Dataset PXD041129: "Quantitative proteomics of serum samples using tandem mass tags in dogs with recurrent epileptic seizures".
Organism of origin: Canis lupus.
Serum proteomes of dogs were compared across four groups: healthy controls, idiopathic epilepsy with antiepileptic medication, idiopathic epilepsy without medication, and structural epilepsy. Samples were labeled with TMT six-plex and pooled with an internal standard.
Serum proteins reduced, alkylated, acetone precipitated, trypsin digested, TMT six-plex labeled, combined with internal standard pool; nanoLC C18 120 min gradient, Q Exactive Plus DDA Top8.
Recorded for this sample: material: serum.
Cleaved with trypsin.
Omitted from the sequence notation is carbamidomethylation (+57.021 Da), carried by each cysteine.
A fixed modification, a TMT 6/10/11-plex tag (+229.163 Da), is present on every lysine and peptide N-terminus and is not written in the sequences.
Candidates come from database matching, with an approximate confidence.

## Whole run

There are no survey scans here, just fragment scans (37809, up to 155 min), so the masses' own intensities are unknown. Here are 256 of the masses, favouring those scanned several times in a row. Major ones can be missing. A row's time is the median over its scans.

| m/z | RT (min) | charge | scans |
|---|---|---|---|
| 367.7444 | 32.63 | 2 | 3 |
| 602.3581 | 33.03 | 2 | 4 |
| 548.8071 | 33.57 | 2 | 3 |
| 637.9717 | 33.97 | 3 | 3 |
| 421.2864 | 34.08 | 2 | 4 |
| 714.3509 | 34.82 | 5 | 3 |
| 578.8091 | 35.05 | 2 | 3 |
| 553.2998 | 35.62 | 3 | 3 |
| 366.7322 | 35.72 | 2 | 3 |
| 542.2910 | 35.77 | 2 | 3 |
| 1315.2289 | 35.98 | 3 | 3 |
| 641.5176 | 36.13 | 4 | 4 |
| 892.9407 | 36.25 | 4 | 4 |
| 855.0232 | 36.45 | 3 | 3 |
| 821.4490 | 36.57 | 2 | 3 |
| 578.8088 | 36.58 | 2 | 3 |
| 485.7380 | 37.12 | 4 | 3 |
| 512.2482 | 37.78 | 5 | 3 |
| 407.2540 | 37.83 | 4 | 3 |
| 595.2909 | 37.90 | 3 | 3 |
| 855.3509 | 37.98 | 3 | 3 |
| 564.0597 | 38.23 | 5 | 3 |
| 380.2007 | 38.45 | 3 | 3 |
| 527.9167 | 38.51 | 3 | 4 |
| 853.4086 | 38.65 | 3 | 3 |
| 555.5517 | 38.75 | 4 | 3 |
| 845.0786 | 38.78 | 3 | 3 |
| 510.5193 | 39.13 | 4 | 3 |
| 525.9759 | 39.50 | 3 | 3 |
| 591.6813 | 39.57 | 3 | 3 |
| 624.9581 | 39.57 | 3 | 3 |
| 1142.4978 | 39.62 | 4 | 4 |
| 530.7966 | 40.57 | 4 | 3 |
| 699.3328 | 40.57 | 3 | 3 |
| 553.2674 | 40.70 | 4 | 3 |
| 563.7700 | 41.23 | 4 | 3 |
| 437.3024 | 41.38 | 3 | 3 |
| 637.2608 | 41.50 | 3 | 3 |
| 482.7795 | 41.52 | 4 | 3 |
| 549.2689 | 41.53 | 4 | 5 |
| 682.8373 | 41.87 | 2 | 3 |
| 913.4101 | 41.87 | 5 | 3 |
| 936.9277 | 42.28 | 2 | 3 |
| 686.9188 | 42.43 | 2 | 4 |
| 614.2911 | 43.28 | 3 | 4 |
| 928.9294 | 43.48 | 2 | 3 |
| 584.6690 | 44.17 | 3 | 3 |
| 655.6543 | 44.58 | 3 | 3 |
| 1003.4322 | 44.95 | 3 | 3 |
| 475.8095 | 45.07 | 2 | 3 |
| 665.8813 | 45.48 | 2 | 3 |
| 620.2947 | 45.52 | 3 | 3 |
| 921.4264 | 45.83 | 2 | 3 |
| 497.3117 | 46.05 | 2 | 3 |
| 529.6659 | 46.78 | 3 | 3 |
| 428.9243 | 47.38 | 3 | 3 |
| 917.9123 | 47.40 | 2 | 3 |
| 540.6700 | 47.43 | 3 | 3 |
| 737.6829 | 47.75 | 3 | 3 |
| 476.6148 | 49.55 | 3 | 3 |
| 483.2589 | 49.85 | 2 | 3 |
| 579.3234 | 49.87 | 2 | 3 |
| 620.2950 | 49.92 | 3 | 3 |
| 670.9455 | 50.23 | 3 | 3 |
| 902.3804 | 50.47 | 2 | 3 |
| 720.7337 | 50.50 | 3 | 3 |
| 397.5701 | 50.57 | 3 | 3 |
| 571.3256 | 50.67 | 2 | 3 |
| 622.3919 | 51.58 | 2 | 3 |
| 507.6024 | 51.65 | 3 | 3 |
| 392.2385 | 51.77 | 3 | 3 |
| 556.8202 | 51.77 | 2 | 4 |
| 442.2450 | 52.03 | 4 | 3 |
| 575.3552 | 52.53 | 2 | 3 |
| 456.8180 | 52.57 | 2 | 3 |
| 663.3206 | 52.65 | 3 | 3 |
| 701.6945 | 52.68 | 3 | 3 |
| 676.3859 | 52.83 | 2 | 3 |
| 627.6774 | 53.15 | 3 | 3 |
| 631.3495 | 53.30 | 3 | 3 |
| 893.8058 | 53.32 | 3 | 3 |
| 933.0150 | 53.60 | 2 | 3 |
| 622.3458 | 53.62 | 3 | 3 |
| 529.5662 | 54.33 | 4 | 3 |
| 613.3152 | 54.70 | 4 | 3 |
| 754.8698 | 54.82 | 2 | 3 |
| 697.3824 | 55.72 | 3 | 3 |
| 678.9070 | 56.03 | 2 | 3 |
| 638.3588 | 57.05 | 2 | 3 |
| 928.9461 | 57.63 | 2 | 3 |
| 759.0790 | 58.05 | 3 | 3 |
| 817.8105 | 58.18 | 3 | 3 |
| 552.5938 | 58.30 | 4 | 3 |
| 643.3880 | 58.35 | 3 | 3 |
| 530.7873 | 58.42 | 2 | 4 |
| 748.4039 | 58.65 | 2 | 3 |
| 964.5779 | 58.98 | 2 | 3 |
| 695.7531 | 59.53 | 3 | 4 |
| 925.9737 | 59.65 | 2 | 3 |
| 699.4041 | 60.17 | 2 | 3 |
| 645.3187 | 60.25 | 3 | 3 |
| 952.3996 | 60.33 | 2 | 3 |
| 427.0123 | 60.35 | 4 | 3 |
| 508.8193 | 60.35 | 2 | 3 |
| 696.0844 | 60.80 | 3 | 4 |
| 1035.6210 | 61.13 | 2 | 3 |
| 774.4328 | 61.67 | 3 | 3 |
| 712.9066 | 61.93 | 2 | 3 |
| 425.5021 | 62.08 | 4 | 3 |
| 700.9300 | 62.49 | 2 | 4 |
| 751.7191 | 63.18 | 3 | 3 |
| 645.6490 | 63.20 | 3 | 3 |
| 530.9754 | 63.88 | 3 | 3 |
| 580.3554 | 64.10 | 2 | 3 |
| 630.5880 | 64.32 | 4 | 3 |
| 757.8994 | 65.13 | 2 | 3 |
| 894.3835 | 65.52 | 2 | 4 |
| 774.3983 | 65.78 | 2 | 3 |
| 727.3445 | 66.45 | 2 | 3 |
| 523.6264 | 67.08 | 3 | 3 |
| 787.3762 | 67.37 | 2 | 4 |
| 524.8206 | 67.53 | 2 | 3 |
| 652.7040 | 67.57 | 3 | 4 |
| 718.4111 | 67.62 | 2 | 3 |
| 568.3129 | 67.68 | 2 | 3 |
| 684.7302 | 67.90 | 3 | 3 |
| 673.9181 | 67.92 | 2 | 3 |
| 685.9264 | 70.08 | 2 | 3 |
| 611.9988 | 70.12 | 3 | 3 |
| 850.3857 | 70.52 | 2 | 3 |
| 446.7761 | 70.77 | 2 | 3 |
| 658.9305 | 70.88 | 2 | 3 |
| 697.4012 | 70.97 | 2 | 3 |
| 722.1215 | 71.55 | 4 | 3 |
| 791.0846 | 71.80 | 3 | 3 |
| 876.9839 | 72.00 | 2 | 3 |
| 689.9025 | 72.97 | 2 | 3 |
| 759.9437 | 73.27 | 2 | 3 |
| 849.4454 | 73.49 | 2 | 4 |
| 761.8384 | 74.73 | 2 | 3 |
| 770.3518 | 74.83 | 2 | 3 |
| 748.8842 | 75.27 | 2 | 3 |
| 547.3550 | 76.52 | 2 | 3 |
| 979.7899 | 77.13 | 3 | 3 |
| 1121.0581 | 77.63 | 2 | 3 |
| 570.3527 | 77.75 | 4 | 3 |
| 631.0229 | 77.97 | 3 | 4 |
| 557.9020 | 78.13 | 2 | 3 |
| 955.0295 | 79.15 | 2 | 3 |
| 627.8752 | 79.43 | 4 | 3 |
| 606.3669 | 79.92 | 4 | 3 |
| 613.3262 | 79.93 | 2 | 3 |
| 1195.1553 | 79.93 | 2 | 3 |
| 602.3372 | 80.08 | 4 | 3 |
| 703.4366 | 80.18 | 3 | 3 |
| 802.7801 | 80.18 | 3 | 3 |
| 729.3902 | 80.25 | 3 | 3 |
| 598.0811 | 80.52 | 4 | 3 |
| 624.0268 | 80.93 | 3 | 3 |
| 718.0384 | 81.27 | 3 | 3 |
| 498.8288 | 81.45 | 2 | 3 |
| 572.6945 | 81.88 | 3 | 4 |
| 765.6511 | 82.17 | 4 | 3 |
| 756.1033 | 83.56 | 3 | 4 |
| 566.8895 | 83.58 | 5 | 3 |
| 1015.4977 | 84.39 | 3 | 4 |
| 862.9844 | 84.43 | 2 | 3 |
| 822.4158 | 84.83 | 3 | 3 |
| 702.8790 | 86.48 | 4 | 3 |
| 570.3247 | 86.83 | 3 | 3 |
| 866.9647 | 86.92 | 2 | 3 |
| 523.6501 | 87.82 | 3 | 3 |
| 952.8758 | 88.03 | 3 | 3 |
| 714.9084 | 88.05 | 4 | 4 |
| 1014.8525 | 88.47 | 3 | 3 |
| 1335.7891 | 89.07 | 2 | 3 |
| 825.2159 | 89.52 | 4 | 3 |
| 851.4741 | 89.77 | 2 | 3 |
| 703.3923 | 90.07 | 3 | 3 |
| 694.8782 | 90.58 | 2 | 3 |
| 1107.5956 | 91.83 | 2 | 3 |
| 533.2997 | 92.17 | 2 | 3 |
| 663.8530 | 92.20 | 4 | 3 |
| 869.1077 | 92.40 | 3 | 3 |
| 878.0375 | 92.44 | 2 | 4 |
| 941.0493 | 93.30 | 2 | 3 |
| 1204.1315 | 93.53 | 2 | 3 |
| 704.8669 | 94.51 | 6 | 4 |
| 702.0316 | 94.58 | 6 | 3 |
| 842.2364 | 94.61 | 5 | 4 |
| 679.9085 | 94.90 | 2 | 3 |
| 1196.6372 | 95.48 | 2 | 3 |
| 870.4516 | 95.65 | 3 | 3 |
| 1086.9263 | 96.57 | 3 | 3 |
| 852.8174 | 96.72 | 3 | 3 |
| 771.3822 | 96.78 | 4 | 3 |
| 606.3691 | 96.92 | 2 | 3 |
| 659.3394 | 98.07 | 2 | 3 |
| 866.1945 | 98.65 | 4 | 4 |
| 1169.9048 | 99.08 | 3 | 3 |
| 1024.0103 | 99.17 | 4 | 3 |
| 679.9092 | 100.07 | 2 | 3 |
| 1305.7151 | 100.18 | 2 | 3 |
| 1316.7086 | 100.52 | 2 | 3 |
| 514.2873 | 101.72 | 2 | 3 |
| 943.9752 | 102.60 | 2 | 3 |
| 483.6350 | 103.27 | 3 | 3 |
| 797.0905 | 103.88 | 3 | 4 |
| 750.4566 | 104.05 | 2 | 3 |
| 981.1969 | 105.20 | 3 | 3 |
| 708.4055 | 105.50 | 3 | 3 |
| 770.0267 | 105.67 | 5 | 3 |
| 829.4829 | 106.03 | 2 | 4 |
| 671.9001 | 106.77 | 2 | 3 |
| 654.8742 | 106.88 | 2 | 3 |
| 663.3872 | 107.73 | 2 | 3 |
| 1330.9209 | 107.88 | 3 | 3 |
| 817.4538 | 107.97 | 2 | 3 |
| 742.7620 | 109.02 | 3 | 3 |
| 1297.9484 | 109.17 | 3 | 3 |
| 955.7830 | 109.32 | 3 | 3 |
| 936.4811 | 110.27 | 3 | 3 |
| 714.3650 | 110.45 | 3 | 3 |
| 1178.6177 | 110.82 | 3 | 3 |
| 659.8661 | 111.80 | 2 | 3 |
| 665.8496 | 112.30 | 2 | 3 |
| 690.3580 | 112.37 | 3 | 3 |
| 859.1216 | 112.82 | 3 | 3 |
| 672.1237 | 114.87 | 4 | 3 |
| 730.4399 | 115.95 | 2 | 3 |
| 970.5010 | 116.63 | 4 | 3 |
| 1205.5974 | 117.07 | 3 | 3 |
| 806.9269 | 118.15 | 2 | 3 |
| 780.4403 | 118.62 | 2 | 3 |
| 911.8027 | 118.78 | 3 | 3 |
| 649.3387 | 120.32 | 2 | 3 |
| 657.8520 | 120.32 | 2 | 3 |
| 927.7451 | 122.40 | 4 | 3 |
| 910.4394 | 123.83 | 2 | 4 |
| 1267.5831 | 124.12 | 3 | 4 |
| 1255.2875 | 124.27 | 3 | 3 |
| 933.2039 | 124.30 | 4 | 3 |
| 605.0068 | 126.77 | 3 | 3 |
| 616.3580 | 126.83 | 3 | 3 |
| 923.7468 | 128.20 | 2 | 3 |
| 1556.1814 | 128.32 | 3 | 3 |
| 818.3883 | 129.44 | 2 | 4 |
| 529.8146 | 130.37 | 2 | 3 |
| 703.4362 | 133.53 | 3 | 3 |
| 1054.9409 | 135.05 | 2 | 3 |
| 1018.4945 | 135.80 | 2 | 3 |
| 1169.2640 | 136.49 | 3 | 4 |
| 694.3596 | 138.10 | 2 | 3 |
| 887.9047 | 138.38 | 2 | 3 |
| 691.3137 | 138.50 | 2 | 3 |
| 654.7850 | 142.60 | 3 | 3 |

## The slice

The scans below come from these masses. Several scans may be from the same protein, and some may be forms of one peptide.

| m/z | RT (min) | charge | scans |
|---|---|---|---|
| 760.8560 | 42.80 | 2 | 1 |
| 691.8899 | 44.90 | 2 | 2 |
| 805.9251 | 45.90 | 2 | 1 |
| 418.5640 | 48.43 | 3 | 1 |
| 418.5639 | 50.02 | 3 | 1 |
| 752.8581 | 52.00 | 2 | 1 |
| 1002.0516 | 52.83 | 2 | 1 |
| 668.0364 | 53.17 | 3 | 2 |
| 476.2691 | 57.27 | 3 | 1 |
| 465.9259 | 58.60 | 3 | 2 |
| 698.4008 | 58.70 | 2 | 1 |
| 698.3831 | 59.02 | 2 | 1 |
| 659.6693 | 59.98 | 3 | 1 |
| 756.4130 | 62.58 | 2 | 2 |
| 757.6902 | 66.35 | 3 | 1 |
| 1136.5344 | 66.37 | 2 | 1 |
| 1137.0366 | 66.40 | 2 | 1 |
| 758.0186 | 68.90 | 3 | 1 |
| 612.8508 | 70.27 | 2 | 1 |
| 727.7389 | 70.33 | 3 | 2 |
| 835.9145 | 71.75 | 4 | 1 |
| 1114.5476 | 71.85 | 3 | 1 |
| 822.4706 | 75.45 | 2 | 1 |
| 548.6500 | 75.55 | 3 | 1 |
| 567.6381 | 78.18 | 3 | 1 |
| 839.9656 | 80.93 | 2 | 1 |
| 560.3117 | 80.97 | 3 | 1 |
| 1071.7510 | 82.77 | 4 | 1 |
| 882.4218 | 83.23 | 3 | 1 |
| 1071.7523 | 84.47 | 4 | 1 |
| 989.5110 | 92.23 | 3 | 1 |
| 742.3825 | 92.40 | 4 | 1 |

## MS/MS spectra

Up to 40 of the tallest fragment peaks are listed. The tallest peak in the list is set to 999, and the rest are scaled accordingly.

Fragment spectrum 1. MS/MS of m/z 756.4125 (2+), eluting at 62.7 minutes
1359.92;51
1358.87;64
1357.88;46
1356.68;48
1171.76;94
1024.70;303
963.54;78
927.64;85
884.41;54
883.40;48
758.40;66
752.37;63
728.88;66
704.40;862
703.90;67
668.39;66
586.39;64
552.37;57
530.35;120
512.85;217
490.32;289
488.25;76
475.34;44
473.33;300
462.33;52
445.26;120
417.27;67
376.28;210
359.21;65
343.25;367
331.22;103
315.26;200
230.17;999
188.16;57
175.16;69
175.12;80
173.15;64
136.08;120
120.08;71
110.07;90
Candidate: EEYTMVGPK (0.99)
Fragment assignments:
* 136.08 = Imm-Y
* 230.17 = intact tag
* 331.22 = a1
* 359.21 = b1
* 376.28 = y1
* 473.33 = y2
* 488.25 = b2
* 530.35 = y3
* 752.37 = b4
* 883.40 = b5
* 884.41 = b5 iso1

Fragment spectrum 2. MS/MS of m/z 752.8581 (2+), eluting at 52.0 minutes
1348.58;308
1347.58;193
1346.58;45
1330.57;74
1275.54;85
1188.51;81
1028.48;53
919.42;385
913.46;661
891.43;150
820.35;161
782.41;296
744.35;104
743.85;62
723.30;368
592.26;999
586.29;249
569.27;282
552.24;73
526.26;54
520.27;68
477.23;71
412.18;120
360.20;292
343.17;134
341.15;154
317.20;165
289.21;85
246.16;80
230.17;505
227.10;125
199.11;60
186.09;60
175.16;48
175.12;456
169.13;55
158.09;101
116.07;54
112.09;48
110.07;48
Candidate: SCDMPVPENAR (0.99)
Fragment assignments:
* 112.09 = Imm-R-NH3
* 158.09 = y1-NH3
* 175.12 = y1
* 186.09 = int NA
* 199.11 = int PE-CO
* 227.10 = int PE
* 230.17 = intact tag
* 246.16 = y2
* 289.21 = a1
* 317.20 = b1
* 341.15 = int PEN
* 343.17 = y3-NH3
* 360.20 = y3
* 412.18 = int PENA
* 477.23 = b2
* 569.27 = y5-NH3
* 586.29 = y5
* 592.26 = b3
* 723.30 = b4
* 743.85 = p-H2O++
* 744.35 = p-NH3++
* 782.41 = y7
* 820.35 = b5
* 891.43 = a6
* 913.46 = y8
* 919.42 = b6
* 1028.48 = y9
* 1188.51 = y10

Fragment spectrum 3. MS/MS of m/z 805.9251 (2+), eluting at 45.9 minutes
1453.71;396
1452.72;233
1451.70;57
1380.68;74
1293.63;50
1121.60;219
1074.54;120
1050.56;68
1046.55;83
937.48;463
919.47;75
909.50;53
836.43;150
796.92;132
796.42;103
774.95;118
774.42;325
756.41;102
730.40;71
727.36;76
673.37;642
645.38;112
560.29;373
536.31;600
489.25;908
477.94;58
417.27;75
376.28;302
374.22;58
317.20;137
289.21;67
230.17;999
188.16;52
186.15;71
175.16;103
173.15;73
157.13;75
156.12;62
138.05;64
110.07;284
Candidate: SGDAITYHCK at M+1 (0.99)
Fragment assignments:
* 110.07 = Imm-H
* 230.17 = intact tag
* 289.21 = a1
* 317.20 = b1
* 374.22 = b2
* 376.28 = y1
* 489.25 = b3
* 536.31 = y2
* 560.29 = b4
* 645.38 = a5
* 673.37 = b5
* 756.41 = b6-H2O
* 774.42 = b6
* 796.42 = p-H2O++
* 796.92 = p-NH3++
* 836.43 = y4
* 919.47 = b7-H2O
* 937.48 = b7
* 1046.55 = a8
* 1050.56 = y6
* 1074.54 = b8
* 1121.60 = y7
* 1293.63 = y9

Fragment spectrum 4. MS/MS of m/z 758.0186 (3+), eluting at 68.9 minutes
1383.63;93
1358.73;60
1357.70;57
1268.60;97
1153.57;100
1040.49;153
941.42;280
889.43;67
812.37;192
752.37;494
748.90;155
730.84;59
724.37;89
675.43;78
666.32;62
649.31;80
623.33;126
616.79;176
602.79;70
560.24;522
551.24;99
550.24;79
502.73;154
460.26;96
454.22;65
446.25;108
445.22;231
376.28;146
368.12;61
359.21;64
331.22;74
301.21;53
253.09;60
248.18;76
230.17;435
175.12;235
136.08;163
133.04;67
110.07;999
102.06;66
Candidate: ETYEHN(+0.98)DLVEYVCNTR (0.99)
Fragment assignments:
* 102.06 = Imm-E
* 110.07 = Imm-H
* 133.04 = Imm-C(cam)
* 136.08 = Imm-Y
* 175.12 = y1
* 230.17 = intact tag
* 253.09 = int HN(+0.98)
* 331.22 = a1
* 359.21 = b1
* 368.12 = int HN(+0.98)D
* 445.22 = b5++
* 460.26 = b2
* 502.73 = b6++
* 550.24 = y4
* 551.24 = b7-H2O++
* 560.24 = b7++
* 616.79 = b8++
* 623.33 = b3
* 649.31 = y5
* 666.32 = b9++
* 724.37 = a4
* 730.84 = b10++
* 752.37 = b4
* 812.37 = y6
* 889.43 = b5
* 941.42 = y7
* 1040.49 = y8
* 1153.57 = y9
* 1268.60 = y10
* 1383.63 = y11

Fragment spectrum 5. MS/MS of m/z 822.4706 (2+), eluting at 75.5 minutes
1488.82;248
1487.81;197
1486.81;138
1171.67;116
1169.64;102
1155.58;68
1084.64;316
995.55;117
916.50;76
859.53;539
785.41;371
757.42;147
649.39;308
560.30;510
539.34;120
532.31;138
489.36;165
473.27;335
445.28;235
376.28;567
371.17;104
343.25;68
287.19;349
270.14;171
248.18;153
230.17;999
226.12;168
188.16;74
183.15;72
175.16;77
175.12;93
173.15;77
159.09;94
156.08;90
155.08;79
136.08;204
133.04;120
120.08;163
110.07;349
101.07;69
Candidate: GWSPQPICIK (0.99)
Fragment assignments:
* 101.07 = Imm-Q
* 133.04 = Imm-C(cam)
* 159.09 = Imm-W
* 226.12 = int PQ
* 230.17 = intact tag
* 287.19 = b1
* 371.17 = int WSP
* 376.28 = y1
* 445.28 = a2
* 473.27 = b2
* 489.36 = y2
* 532.31 = a3
* 560.30 = b3
* 649.39 = y3
* 757.42 = a5
* 785.41 = b5
* 859.53 = y5
* 995.55 = b7
* 1084.64 = y7
* 1155.58 = b8
* 1171.67 = y8

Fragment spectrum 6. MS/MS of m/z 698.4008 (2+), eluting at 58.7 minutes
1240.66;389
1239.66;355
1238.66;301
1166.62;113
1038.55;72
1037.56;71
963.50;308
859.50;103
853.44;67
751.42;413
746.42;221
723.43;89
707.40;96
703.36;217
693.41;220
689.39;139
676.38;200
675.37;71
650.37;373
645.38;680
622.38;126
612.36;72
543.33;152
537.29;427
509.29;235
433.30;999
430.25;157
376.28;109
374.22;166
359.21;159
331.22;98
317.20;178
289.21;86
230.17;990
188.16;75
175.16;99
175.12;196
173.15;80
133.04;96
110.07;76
Candidate: SGYLTPDGK (0.99)
Fragment assignments:
* 230.17 = intact tag
* 289.21 = a1
* 317.20 = b1
* 374.22 = b2
* 376.28 = y1
* 433.30 = y2
* 509.29 = a3
* 537.29 = b3
* 622.38 = a4
* 645.38 = y4
* 650.37 = b4
* 689.39 = p-H2O++
* 723.43 = a5
* 746.42 = y5
* 751.42 = b5
* 859.50 = y6
* 963.50 = b7
Probable co-eluting peptide: EALCPPPNIR, charge 2, m/z 698.38; its peaks: y1 175.12, b2 430.25, b3 543.33, y6 693.41, b4 703.36, y7 853.44, y9 1037.56

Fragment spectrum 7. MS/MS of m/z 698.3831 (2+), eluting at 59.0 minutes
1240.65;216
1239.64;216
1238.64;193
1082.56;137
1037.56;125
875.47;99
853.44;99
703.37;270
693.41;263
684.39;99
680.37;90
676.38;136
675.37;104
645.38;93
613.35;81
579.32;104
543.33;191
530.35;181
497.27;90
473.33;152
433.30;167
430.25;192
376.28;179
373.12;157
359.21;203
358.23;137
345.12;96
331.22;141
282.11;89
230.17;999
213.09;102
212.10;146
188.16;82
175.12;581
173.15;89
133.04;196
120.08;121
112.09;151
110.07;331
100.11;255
Candidate: EALCPPPNIR (0.99)
Fragment assignments:
* 112.09 = Imm-R-NH3
* 133.04 = Imm-C(cam)
* 175.12 = y1
* 230.17 = intact tag
* 331.22 = a1
* 359.21 = b1
* 430.25 = b2
* 543.33 = b3
* 579.32 = y5-NH3
* 675.37 = a4
* 676.38 = y6-NH3
* 693.41 = y6
* 703.37 = b4
* 853.44 = y7
* 1037.56 = y9

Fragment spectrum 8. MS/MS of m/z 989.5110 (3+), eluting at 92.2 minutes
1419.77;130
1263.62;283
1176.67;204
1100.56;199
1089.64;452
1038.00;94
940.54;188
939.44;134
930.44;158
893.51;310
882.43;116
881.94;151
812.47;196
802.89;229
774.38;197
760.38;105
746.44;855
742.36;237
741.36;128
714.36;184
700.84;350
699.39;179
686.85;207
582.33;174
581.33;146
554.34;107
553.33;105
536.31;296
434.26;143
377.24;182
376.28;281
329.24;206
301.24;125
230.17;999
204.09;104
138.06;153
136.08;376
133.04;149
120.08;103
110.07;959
Candidate: VGPESIQCYHFGWSPVFPICK (0.99)
Fragment assignments:
* 110.07 = Imm-H
* 120.08 = Imm-F
* 133.04 = Imm-C(cam)
* 136.08 = Imm-Y
* 230.17 = intact tag
* 301.24 = a1
* 329.24 = b1
* 376.28 = y1
* 536.31 = y2
* 554.34 = int PVFPI
* 699.39 = b5
* 700.84 = b10++
* 714.36 = int PVFPIC
* 746.44 = y4
* 774.38 = b11++
* 802.89 = b12++
* 812.47 = b6
* 893.51 = y5
* 930.44 = b14-H2O++
* 939.44 = b14++
* 940.54 = b7
* 1089.64 = y7
* 1100.56 = b8
* 1176.67 = y8
* 1263.62 = b9
* 1419.77 = y10

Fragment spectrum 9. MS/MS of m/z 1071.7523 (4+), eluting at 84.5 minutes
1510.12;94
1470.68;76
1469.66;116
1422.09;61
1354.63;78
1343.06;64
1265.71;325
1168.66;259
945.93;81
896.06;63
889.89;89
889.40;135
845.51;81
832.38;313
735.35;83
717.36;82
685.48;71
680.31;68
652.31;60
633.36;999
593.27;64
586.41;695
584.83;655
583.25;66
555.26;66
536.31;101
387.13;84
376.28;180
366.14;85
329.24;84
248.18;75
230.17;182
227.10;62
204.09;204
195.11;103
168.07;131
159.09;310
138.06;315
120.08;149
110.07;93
Candidate: VNCNN(+0.98)GHSLQNGHNIMTCTEDGWFPPPECVPLK at M+2 (0.90)
Fragment assignments:
* 110.07 = Imm-H
* 120.08 = Imm-F
* 159.09 = Imm-W
* 195.11 = int PP
* 227.10 = int PE
* 230.17 = intact tag
* 329.24 = b1
* 376.28 = y1
* 387.13 = int PEC
* 536.31 = y7++
* 583.25 = int PPECV
* 584.83 = y8++
* 586.41 = y3
* 633.36 = y9++
* 680.31 = int PPPECV
* 685.48 = y4
* 717.36 = b4
* 832.38 = b5
* 845.51 = y5
* 889.40 = b6
* 1168.66 = y8
* 1265.71 = y9
* 1354.63 = b10

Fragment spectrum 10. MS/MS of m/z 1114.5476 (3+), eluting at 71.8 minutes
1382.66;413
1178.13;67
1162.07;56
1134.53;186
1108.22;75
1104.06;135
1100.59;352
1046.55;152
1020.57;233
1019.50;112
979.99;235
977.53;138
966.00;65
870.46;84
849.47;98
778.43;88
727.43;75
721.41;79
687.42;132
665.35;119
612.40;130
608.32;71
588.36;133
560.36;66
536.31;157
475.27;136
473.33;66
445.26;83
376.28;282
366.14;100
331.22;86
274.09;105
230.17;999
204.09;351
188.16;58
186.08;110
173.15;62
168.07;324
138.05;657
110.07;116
Candidate: TGSIVCGDDGWSHKPACFEIECK at M+1 (0.99)
Fragment assignments:
* 110.07 = Imm-H
* 230.17 = intact tag
* 331.22 = b1
* 376.28 = y1
* 475.27 = b3
* 536.31 = y2
* 560.36 = a4
* 588.36 = b4
* 665.35 = y3
* 687.42 = b5
* 778.43 = y4
* 870.46 = y10++
* 979.99 = b14++
* 1019.50 = b8
* 1104.06 = y14++
* 1108.22 = p-H2O+++
* 1134.53 = b9
* 1382.66 = y9

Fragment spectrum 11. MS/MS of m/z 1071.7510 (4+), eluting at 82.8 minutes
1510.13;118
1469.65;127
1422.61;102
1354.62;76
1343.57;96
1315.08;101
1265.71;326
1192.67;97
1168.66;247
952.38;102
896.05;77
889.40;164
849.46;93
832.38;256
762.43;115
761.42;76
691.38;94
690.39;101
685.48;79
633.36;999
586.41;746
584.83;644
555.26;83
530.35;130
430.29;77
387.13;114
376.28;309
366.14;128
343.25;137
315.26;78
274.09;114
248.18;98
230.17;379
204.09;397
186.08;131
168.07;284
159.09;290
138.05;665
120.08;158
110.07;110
Candidate: VNCNN(+0.98)GHSLQNGHNIMTCTEDGWFPPPECVPLK at M+2 (0.70); alternatively VN(+0.98)CNNGHSLQNGHNIMTCTEDGWFPPPECVPLK at M+2 (0.10); alternatively VNCN(+0.98)NGHSLQNGHNIMTCTEDGWFPPPECVPLK at M+2 (0.10)
Fragment assignments for the first candidate:
* 110.07 = Imm-H
* 120.08 = Imm-F
* 159.09 = Imm-W
* 230.17 = intact tag
* 376.28 = y1
* 387.13 = int PEC
* 584.83 = y8++
* 586.41 = y3
* 633.36 = y9++
* 685.48 = y4
* 832.38 = b5
* 889.40 = b6
* 1168.66 = y8
* 1265.71 = y9

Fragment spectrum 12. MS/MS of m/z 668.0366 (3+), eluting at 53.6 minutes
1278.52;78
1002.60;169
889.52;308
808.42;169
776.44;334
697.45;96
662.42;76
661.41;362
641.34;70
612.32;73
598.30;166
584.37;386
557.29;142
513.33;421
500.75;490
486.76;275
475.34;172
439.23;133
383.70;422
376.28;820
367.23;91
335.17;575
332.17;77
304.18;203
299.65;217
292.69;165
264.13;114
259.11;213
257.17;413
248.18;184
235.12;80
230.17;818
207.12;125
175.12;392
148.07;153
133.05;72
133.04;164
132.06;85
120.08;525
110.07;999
Candidate: HCAAPPHLLN(+0.98)GEVK (0.99)
Fragment assignments:
* 110.07 = Imm-H
* 133.04 = Imm-C(cam)
* 207.12 = int PH-CO
* 230.17 = intact tag
* 235.12 = int PH
* 264.13 = b2++
* 299.65 = b3++
* 332.17 = int PPH
* 335.17 = b4++
* 367.23 = b1
* 376.28 = y1
* 383.70 = b5++
* 475.34 = y2
* 500.75 = b7++
* 557.29 = b8++
* 598.30 = b3
* 661.41 = y4
* 776.44 = y5
* 889.52 = y6
* 1002.60 = y7

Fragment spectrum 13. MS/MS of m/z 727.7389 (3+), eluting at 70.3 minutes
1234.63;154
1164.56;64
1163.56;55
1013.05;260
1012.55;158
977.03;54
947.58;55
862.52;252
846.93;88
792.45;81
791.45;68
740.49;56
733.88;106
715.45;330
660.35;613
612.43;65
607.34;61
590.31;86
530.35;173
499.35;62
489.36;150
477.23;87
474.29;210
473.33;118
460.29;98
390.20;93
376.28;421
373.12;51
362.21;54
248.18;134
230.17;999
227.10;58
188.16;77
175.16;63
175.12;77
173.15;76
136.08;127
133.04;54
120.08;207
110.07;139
Candidate: CSLKPCDFPEIK (0.99)
Fragment assignments:
* 120.08 = Imm-F
* 133.04 = Imm-C(cam)
* 227.10 = int PE
* 230.17 = intact tag
* 362.21 = a1
* 373.12 = int PCD
* 376.28 = y1
* 390.20 = b1
* 474.29 = b4++
* 477.23 = b2
* 489.36 = y2
* 590.31 = b3
* 660.35 = b7++
* 715.45 = y4
* 733.88 = b8++
* 846.93 = b10++
* 862.52 = y5
* 947.58 = b4
* 1234.63 = y8

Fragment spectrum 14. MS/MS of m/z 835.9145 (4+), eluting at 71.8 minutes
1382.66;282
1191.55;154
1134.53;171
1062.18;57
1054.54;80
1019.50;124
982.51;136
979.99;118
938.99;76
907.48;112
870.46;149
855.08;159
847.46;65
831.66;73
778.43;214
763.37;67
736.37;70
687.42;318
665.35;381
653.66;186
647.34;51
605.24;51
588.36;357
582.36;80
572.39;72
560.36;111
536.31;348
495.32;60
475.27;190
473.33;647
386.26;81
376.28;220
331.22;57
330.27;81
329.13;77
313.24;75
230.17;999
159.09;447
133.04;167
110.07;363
Candidate: TGSIVCGDDGWSHKPACFEIECK (0.99)
Fragment assignments:
* 110.07 = Imm-H
* 133.04 = Imm-C(cam)
* 159.09 = Imm-W
* 230.17 = intact tag
* 329.13 = int PAC
* 331.22 = b1
* 376.28 = y1
* 475.27 = b3
* 495.32 = int HK
* 536.31 = y2
* 560.36 = a4
* 582.36 = int SHK
* 588.36 = b4
* 605.24 = int PACFE
* 647.34 = y3-H2O
* 653.66 = b14+++
* 665.35 = y3
* 687.42 = b5
* 736.37 = y14+++
* 778.43 = y4
* 831.66 = p-NH3++++
* 847.46 = b6
* 855.08 = b19+++
* 870.46 = y10++
* 907.48 = y5
* 938.99 = y11++
* 979.99 = b14++
* 982.51 = y12++
* 1019.50 = b8
* 1054.54 = y6
* 1134.53 = b9
* 1191.55 = b10
* 1382.66 = y9

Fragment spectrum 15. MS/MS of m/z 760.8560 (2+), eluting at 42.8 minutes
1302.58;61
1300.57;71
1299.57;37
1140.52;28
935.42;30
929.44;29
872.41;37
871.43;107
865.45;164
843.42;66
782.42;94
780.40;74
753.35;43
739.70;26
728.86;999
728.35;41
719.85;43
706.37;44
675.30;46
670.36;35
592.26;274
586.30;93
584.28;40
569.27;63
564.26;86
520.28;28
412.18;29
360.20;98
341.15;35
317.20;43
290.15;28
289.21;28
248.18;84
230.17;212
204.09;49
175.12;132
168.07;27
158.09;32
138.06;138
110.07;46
Relative to scan 2, this peptide measures about 16.00 Da heavier. Shared peaks include scan 2's b1, b3, y1, y3, y5 and y7. Shifted by that mass: scan 2's b6 to 935.42.
Candidate: SCDM(+15.99)PVPENAR (0.99)
Fragment assignments:
* 158.09 = y1-NH3
* 175.12 = y1
* 230.17 = intact tag
* 289.21 = a1
* 317.20 = b1
* 341.15 = int PEN
* 360.20 = y3
* 412.18 = int PENA
* 564.26 = a3
* 569.27 = y5-NH3
* 586.30 = y5
* 592.26 = b3
* 728.86 = p-CH4SO++
* 782.42 = y7
* 865.45 = y8-CH4SO
* 935.42 = b6
* 1140.52 = y10-CH4SO

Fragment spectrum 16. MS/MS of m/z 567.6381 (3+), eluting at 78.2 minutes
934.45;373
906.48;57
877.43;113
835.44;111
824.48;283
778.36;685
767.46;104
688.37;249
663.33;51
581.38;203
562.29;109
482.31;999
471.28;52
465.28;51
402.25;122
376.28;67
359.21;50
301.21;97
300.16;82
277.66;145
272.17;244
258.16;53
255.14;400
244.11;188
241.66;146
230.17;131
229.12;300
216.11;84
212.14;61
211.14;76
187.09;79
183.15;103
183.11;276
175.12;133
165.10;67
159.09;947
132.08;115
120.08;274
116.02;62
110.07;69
Candidate: ATCTDVGWVPLPR (0.99)
Fragment assignments:
* 159.09 = Imm-W
* 175.12 = y1
* 183.15 = int PL-CO
* 211.14 = int PL
* 216.11 = int GW-CO
* 230.17 = intact tag
* 241.66 = y4++
* 244.11 = int GW
* 255.14 = y2-NH3
* 272.17 = y2
* 301.21 = b1
* 402.25 = b2
* 465.28 = y4-NH3
* 482.31 = y4
* 562.29 = b3
* 581.38 = y5
* 663.33 = b4
* 767.46 = y6
* 778.36 = b5
* 824.48 = y7
* 877.43 = b6
* 934.45 = b7

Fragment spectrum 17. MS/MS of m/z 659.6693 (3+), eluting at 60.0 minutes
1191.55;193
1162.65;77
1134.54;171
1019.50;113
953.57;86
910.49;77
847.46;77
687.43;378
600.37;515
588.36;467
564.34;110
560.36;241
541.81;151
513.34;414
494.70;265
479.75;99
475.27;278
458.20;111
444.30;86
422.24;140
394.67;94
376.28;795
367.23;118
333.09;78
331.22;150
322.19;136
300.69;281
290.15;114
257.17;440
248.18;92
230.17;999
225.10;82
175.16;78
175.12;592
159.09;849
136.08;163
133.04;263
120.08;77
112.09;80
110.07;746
Compared with scan 14, the neutral mass is about 1363.64 Da lighter. Shared peaks include that scan's b3, b4, b5, b6, b8, b9, b10 and y1. Shifted by that mass, divided by the ion's charge: that scan's y11++ to 257.17 (y2++ here), y12++ to 300.69 (y3++ here).
Candidate: TGSIVCGDDGWSHK (0.99)
Fragment assignments:
* 110.07 = Imm-H
* 133.04 = Imm-C(cam)
* 159.09 = Imm-W
* 225.10 = int SH
* 230.17 = intact tag
* 257.17 = y2++
* 300.69 = y3++
* 331.22 = b1
* 333.09 = int CGD
* 376.28 = y1
* 422.24 = y5++
* 475.27 = b3
* 479.75 = y6++
* 513.34 = y2
* 560.36 = a4
* 588.36 = b4
* 600.37 = y3
* 687.43 = b5
* 847.46 = b6
* 1019.50 = b8
* 1134.54 = b9
* 1191.55 = b10

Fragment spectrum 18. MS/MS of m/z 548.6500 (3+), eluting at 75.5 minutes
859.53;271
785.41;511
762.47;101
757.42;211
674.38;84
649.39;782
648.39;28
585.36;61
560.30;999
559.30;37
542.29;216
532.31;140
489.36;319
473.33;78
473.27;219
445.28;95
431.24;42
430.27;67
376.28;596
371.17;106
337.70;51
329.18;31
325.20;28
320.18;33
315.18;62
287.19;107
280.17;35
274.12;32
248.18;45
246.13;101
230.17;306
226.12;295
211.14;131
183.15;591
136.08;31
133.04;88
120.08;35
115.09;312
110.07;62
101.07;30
Same neutral mass as scan 5, at another charge and at about the same time. Shared peaks include that scan's b1, b2, b3, b5, y1, y2, y3 and y5.
Candidate: GWSPQPICIK (0.99)
Fragment assignments:
* 101.07 = Imm-Q
* 133.04 = Imm-C(cam)
* 183.15 = int PI-CO
* 211.14 = int PI
* 226.12 = int PQ
* 230.17 = intact tag
* 246.13 = int IC-CO
* 274.12 = int IC
* 287.19 = b1
* 325.20 = y3++
* 371.17 = int WSP
* 376.28 = y1
* 430.27 = y5++
* 445.28 = a2
* 473.27 = b2
* 489.36 = y2
* 532.31 = a3
* 542.29 = b3-H2O
* 560.30 = b3
* 649.39 = y3
* 757.42 = a5
* 762.47 = y4
* 785.41 = b5
* 859.53 = y5

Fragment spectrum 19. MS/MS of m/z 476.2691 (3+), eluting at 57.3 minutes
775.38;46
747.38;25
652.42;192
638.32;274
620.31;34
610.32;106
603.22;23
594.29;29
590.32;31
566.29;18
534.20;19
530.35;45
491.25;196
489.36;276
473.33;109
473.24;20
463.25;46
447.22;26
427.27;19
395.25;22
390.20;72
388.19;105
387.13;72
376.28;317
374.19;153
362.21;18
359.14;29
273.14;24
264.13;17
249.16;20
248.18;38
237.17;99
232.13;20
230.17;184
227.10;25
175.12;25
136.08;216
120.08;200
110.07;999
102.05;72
Candidate: CTFHYLK (0.99)
Fragment assignments:
* 110.07 = Imm-H
* 120.08 = Imm-F
* 136.08 = Imm-Y
* 230.17 = intact tag
* 362.21 = a1
* 376.28 = y1
* 388.19 = b4++
* 390.20 = b1
* 395.25 = y4++
* 463.25 = a2
* 473.24 = b2-H2O
* 489.36 = y2
* 491.25 = b2
* 610.32 = a3
* 620.31 = b3-H2O
* 638.32 = b3
* 652.42 = y3
* 747.38 = a4
* 775.38 = b4

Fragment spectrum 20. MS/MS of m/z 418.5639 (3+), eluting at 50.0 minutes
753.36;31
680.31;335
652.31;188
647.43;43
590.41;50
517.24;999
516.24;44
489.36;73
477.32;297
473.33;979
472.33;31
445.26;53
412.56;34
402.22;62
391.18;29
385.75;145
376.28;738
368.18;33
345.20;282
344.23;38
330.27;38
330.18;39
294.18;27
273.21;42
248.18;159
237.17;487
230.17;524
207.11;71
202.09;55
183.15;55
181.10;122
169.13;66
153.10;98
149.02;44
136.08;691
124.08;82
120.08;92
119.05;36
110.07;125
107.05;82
Candidate: N(+0.98)GDYTPK (0.99)
Fragment assignments:
* 136.08 = Imm-Y
* 230.17 = intact tag
* 237.17 = y2++
* 345.20 = b1
* 376.28 = y1
* 402.22 = b2
* 412.56 = p-H2O+++
* 473.33 = y2
* 517.24 = b3
* 652.31 = a4
* 680.31 = b4

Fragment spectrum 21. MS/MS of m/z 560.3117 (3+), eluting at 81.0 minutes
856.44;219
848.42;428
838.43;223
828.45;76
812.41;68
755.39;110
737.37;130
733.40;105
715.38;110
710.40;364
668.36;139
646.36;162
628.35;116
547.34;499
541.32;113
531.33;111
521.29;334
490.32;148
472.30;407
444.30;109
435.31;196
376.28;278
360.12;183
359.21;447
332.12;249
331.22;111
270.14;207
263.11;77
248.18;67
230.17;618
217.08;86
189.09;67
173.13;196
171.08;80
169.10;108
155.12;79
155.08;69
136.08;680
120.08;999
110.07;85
Candidate: SGFFSTIYGNK (0.99)
Fragment assignments:
* 120.08 = Imm-F
* 136.08 = Imm-Y
* 171.08 = int ST-H2O
* 189.09 = int ST
* 230.17 = intact tag
* 376.28 = y1
* 490.32 = y2
* 521.29 = b3
* 547.34 = y3
* 668.36 = b4
* 710.40 = y4
* 755.39 = b5
* 828.45 = a6
* 838.43 = b6-H2O
* 856.44 = b6

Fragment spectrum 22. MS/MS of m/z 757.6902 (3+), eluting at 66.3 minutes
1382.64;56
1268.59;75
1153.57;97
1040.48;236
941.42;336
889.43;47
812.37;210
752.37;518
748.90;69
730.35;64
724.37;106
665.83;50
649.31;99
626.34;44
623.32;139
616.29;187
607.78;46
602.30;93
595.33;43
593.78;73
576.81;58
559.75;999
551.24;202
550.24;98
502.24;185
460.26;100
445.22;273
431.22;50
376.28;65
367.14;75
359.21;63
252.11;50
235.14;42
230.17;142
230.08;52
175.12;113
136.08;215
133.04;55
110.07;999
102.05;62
Compared with scan 4, this peptide measures about 0.99 Da lighter. Shared peaks include scan 4's y1, y4, y5, y6, y7, y8, y9 and y10. Moved by the same mass, divided by the ion's charge: that scan's b6++ to 502.24, b7++ to 559.75, b8++ to 616.29, b9++ to 665.83, b10++ to 730.35.
Candidate: ETYEHNDLVEYVCNTR (0.99)
Fragment assignments:
* 102.05 = Imm-E
* 110.07 = Imm-H
* 133.04 = Imm-C(cam)
* 136.08 = Imm-Y
* 175.12 = y1
* 230.08 = int ND
* 230.17 = intact tag
* 252.11 = int HN
* 359.21 = b1
* 367.14 = int HND
* 445.22 = b5++
* 460.26 = b2
* 502.24 = b6++
* 550.24 = y4
* 551.24 = b7-NH3++
* 559.75 = b7++
* 595.33 = a3
* 607.78 = b8-NH3++
* 616.29 = b8++
* 623.32 = b3
* 649.31 = y5
* 665.83 = b9++
* 724.37 = a4
* 730.35 = b10++
* 752.37 = b4
* 812.37 = y6
* 889.43 = b5
* 941.42 = y7
* 1040.48 = y8
* 1153.57 = y9
* 1268.59 = y10
* 1382.64 = y11

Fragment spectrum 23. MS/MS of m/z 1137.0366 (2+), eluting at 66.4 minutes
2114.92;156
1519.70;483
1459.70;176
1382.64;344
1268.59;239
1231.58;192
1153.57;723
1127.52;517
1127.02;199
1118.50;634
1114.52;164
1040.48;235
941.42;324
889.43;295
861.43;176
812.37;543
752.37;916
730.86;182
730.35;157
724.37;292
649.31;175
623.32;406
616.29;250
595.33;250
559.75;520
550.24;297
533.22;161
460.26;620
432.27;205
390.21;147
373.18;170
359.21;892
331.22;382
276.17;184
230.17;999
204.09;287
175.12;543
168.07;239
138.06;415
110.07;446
Candidate: ETYEHNDLVEYVCNTR at M+2 (0.99)
Fragment assignments:
* 110.07 = Imm-H
* 175.12 = y1
* 230.17 = intact tag
* 276.17 = y2
* 331.22 = a1
* 359.21 = b1
* 373.18 = y3-NH3
* 390.21 = y3
* 432.27 = a2
* 460.26 = b2
* 533.22 = y4-NH3
* 550.24 = y4
* 595.33 = a3
* 616.29 = b8++
* 623.32 = b3
* 649.31 = y5
* 724.37 = a4
* 730.35 = b10++
* 730.86 = b10++ iso1
* 752.37 = b4
* 812.37 = y6
* 861.43 = a5
* 889.43 = b5
* 941.42 = y7
* 1040.48 = y8
* 1118.50 = b7
* 1127.02 = p-H2O++
* 1127.52 = p-NH3++
* 1153.57 = y9
* 1231.58 = b8
* 1268.59 = y10
* 1382.64 = y11
* 1459.70 = b10
* 1519.70 = y12

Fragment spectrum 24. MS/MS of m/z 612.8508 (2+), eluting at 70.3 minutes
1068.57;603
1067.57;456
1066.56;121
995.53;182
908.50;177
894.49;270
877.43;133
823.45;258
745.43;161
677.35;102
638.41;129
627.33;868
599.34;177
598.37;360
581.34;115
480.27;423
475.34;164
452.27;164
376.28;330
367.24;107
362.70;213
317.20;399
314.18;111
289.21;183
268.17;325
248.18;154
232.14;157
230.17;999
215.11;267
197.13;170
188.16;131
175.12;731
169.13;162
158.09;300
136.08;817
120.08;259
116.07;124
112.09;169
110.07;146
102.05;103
Candidate: SYFPVAVGR (0.99)
Fragment assignments:
* 112.09 = Imm-R-NH3
* 120.08 = Imm-F
* 136.08 = Imm-Y
* 158.09 = y1-NH3
* 169.13 = int PV-CO
* 175.12 = y1
* 197.13 = int PV
* 215.11 = y2-NH3
* 230.17 = intact tag
* 232.14 = y2
* 268.17 = int PVA
* 289.21 = a1
* 314.18 = y3-NH3
* 317.20 = b1
* 367.24 = int PVAV
* 452.27 = a2
* 480.27 = b2
* 581.34 = y6-NH3
* 598.37 = y6
* 599.34 = a3
* 627.33 = b3
* 745.43 = y7
* 823.45 = b5
* 894.49 = b6
* 908.50 = y8

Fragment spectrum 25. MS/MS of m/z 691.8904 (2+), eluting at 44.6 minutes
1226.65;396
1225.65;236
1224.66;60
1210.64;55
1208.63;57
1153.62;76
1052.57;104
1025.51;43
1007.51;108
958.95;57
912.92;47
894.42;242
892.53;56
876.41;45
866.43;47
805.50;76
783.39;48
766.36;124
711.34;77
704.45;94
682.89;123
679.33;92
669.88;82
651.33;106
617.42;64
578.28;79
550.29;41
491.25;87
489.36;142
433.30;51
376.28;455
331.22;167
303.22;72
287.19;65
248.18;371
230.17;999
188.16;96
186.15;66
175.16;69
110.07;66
Candidate: TCSTSQIK (0.99)
Fragment assignments:
* 230.17 = intact tag
* 303.22 = a1
* 331.22 = b1
* 376.28 = y1
* 489.36 = y2
* 491.25 = b2
* 550.29 = a3
* 578.28 = b3
* 617.42 = y3
* 651.33 = a4
* 679.33 = b4
* 682.89 = p-H2O++
* 704.45 = y4
* 766.36 = b5
* 805.50 = y5
* 866.43 = a6
* 876.41 = b6-H2O
* 892.53 = y6
* 894.42 = b6
* 1007.51 = b7
* 1052.57 = y7

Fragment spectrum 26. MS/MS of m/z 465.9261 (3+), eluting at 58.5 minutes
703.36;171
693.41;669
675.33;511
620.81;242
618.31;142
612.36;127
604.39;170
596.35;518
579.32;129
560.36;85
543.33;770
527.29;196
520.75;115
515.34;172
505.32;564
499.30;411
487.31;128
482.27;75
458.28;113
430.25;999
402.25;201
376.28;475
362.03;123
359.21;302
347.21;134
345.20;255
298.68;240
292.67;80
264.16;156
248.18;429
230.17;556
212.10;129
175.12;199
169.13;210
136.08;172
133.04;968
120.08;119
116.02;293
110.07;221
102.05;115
The same neutral mass as scan 7, at another charge. Shared peaks include that scan's b1, b2, b3, b4, y1 and y6.
Candidate: EALCPPPNIR (0.99)
Fragment assignments:
* 102.05 = Imm-E
* 133.04 = Imm-C(cam)
* 175.12 = y1
* 212.10 = int PN
* 230.17 = intact tag
* 298.68 = y5++
* 347.21 = y6++
* 359.21 = b1
* 402.25 = a2
* 430.25 = b2
* 482.27 = y4-NH3
* 499.30 = y4
* 515.34 = a3
* 543.33 = b3
* 579.32 = y5-NH3
* 596.35 = y5
* 693.41 = y6
* 703.36 = b4

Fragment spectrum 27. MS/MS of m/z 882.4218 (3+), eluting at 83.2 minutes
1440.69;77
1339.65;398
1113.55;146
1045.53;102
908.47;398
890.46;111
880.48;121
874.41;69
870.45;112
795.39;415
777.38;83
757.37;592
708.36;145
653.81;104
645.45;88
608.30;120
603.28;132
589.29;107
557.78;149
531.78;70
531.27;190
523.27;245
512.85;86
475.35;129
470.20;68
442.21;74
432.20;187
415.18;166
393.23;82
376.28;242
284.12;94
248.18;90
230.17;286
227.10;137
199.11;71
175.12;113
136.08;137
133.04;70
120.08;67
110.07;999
Candidate: YWESIHCTPEGWIPEVPCR (0.99)
Fragment assignments:
* 110.07 = Imm-H
* 133.04 = Imm-C(cam)
* 136.08 = Imm-Y
* 175.12 = y1
* 199.11 = int TP
* 227.10 = int PE
* 230.17 = intact tag
* 284.12 = int PEG
* 393.23 = b1
* 415.18 = y3-NH3
* 432.20 = y3
* 470.20 = int PEGW
* 523.27 = b6++
* 531.27 = y4
* 603.28 = b7++
* 653.81 = b8++
* 708.36 = b3
* 757.37 = y6
* 777.38 = b4-H2O
* 795.39 = b4
* 870.45 = y7
* 880.48 = a5
* 890.46 = b5-H2O
* 908.47 = b5
* 1045.53 = b6
* 1113.55 = y9
* 1339.65 = y11
* 1440.69 = y12

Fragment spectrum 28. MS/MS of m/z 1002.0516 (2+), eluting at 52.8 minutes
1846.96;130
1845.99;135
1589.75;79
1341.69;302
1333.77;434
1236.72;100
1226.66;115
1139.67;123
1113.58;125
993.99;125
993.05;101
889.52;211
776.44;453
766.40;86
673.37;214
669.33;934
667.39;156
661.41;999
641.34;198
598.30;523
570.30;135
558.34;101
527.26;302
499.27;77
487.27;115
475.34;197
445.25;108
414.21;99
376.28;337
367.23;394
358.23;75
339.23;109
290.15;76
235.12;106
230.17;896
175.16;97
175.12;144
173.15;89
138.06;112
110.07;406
Candidate: HCAAPPHLLN(+0.98)GEVK at M+1 (0.90)
Fragment assignments:
* 110.07 = Imm-H
* 230.17 = intact tag
* 235.12 = int PH
* 339.23 = a1
* 367.23 = b1
* 376.28 = y1
* 445.25 = int PPHL
* 475.34 = y2
* 499.27 = a2
* 527.26 = b2
* 558.34 = int PPHLL
* 570.30 = a3
* 598.30 = b3
* 641.34 = a4
* 661.41 = y4
* 667.39 = y10++
* 669.33 = b4
* 673.37 = int PPHLLN(+0.98)
* 776.44 = y5
* 889.52 = y6
* 993.05 = p-NH3++
* 1113.58 = b8
* 1139.67 = y8
* 1226.66 = b9
* 1236.72 = y9
* 1333.77 = y10
* 1341.69 = b10

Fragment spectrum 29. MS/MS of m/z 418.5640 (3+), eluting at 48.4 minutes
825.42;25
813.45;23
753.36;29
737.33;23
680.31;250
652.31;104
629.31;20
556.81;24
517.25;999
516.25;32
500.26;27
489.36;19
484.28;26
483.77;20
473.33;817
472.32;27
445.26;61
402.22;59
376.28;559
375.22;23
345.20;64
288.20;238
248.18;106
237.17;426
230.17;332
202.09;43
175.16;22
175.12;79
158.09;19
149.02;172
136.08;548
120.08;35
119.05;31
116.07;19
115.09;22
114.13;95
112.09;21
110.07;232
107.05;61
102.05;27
The same precursor as scan 20, but 2 min earlier. Shared peaks include scan 20's b1, b2, b3, b4, y1, y2 and y2++.
Candidate: N(+0.98)GDYTPK (0.99)
Fragment assignments:
* 136.08 = Imm-Y
* 230.17 = intact tag
* 237.17 = y2++
* 345.20 = b1
* 376.28 = y1
* 402.22 = b2
* 473.33 = y2
* 517.25 = b3
* 652.31 = a4
* 680.31 = b4

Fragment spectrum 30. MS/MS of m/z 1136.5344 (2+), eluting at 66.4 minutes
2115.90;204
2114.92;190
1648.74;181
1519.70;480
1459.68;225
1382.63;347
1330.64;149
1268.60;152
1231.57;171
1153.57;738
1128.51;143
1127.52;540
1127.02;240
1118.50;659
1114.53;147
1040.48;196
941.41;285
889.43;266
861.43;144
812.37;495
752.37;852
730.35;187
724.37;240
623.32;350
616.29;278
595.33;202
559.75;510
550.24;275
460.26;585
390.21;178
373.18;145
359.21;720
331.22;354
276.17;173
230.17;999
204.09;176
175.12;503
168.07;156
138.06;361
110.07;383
Candidate: ETYEHNDLVEYVCNTR at M+1 (0.99)
Fragment assignments:
* 110.07 = Imm-H
* 175.12 = y1
* 230.17 = intact tag
* 276.17 = y2
* 331.22 = a1
* 359.21 = b1
* 373.18 = y3-NH3
* 390.21 = y3
* 460.26 = b2
* 550.24 = y4
* 595.33 = a3
* 616.29 = b8++
* 623.32 = b3
* 724.37 = a4
* 730.35 = b10++
* 752.37 = b4
* 812.37 = y6
* 861.43 = a5
* 889.43 = b5
* 941.41 = y7
* 1040.48 = y8
* 1118.50 = b7
* 1127.02 = p-H2O++
* 1127.52 = p-NH3++
* 1153.57 = y9
* 1231.57 = b8
* 1268.60 = y10
* 1330.64 = b9
* 1382.63 = y11
* 1459.68 = b10
* 1519.70 = y12
* 1648.74 = y13

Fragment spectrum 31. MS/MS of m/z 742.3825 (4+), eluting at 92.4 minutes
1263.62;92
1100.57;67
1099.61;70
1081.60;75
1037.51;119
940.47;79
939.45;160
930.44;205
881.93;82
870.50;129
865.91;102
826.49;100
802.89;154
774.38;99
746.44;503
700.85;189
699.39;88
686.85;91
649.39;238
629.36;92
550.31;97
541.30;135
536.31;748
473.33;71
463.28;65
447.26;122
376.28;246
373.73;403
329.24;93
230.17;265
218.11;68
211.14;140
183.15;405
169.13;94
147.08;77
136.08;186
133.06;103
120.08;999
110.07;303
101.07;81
Same neutral mass as scan 8, at another charge and at about the same time. Recurring here: that scan's b9, b10++, b11++, b12++, b14++, y1, y2 and y4.
Candidate: VGPESIQCYHFGWSPVFPICK (0.99)
Fragment assignments:
* 101.07 = Imm-Q
* 110.07 = Imm-H
* 120.08 = Imm-F
* 136.08 = Imm-Y
* 183.15 = int PI-CO
* 211.14 = int PI
* 230.17 = intact tag
* 329.24 = b1
* 373.73 = y4++
* 376.28 = y1
* 447.26 = y5++
* 536.31 = y2
* 649.39 = y3
* 699.39 = b5
* 700.85 = b10++
* 746.44 = y4
* 774.38 = b11++
* 802.89 = b12++
* 930.44 = b14-H2O++
* 939.45 = b14++
* 1037.51 = b16++
* 1100.57 = b8
* 1263.62 = b9

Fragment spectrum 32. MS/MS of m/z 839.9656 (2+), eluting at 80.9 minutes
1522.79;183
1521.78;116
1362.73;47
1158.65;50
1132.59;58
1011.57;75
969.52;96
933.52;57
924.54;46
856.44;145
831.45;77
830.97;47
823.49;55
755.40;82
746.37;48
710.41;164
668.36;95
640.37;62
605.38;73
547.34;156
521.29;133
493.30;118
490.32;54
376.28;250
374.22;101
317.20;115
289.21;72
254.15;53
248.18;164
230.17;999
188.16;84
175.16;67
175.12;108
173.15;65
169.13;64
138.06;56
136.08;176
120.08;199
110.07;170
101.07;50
Same neutral mass as scan 21, at another charge and at about the same time. Shared peaks include scan 21's b3, b4, b5, b6, y1, y2, y3 and y4.
Candidate: SGFFSTIYGNK (0.99)
Fragment assignments:
* 120.08 = Imm-F
* 136.08 = Imm-Y
* 230.17 = intact tag
* 289.21 = a1
* 317.20 = b1
* 374.22 = b2
* 376.28 = y1
* 490.32 = y2
* 493.30 = a3
* 521.29 = b3
* 547.34 = y3
* 640.37 = a4
* 668.36 = b4
* 710.41 = y4
* 755.40 = b5
* 823.49 = y5
* 830.97 = p-H2O++
* 831.45 = p-NH3++
* 856.44 = b6
* 924.54 = y6
* 969.52 = b7
* 1011.57 = y7
* 1132.59 = b8
* 1158.65 = y8
* 1362.73 = y10

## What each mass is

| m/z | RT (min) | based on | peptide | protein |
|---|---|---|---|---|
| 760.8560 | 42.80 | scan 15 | SCDM(+15.99)PVPENAR | CFH |
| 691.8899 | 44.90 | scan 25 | TCSTSQIK | CFH |
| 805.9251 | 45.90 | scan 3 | SGDAITYHCK at M+1 | CFH |
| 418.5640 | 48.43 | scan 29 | N(+0.98)GDYTPK | CFH |
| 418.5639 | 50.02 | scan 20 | N(+0.98)GDYTPK | CFH |
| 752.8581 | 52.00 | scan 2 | SCDMPVPENAR | CFH |
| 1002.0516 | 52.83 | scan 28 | HCAAPPHLLN(+0.98)GEVK at M+1 | CFH |
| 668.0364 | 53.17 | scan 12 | HCAAPPHLLN(+0.98)GEVK | CFH |
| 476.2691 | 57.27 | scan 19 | CTFHYLK | CFH |
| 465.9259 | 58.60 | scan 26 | EALCPPPNIR | CFH |
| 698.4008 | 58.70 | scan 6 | SGYLTPDGK | CFH |
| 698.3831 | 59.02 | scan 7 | EALCPPPNIR | CFH |
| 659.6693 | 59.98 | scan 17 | TGSIVCGDDGWSHK | CFH |
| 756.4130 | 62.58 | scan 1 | EEYTMVGPK | CFH |
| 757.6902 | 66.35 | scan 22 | ETYEHNDLVEYVCNTR | CFH |
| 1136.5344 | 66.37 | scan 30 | ETYEHNDLVEYVCNTR at M+1 | CFH |
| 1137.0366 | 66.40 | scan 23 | ETYEHNDLVEYVCNTR at M+2 | CFH |
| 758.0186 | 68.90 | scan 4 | ETYEHN(+0.98)DLVEYVCNTR | CFH |
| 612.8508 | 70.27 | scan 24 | SYFPVAVGR | CFH |
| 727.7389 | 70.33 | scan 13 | CSLKPCDFPEIK | CFH |
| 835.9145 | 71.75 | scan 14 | TGSIVCGDDGWSHKPACFEIECK | CFH |
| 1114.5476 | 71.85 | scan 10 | TGSIVCGDDGWSHKPACFEIECK at M+1 | CFH |
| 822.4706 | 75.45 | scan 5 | GWSPQPICIK | CFH |
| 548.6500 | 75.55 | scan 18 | GWSPQPICIK | CFH |
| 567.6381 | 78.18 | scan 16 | ATCTDVGWVPLPR | CFH |
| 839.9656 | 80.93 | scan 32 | SGFFSTIYGNK | CFH |
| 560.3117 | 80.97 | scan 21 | SGFFSTIYGNK | CFH |
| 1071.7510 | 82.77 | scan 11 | VNCNN(+0.98)GHSLQNGHNIMTCTEDGWFPPPECVPLK at M+2 (uncertain) | CFH |
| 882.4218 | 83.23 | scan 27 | YWESIHCTPEGWIPEVPCR | CFH |
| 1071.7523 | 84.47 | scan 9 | VNCNN(+0.98)GHSLQNGHNIMTCTEDGWFPPPECVPLK at M+2 | CFH |
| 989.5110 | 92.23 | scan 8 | VGPESIQCYHFGWSPVFPICK | CFH |
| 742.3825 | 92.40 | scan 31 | VGPESIQCYHFGWSPVFPICK | CFH |

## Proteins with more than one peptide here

- Scans 1, 2, 3, 4, 5, 6, 7, 8, 9, 10, 11, 12, 13, 14, 15, 16, 17, 18, 19, 20, 21, 22, 23, 24, 25, 26, 27, 28, 29, 30, 31 and 32: 20 peptides of Complement factor H (CFH, A0A8C0S2A6). These scans cover residues 264-280, 286-331, 341-349, 366-384, 387-393, 411-451, 476-484, 495-515, 544-566, 600-620, 625-638, 643-658 and 718-726 of its 1233 residues.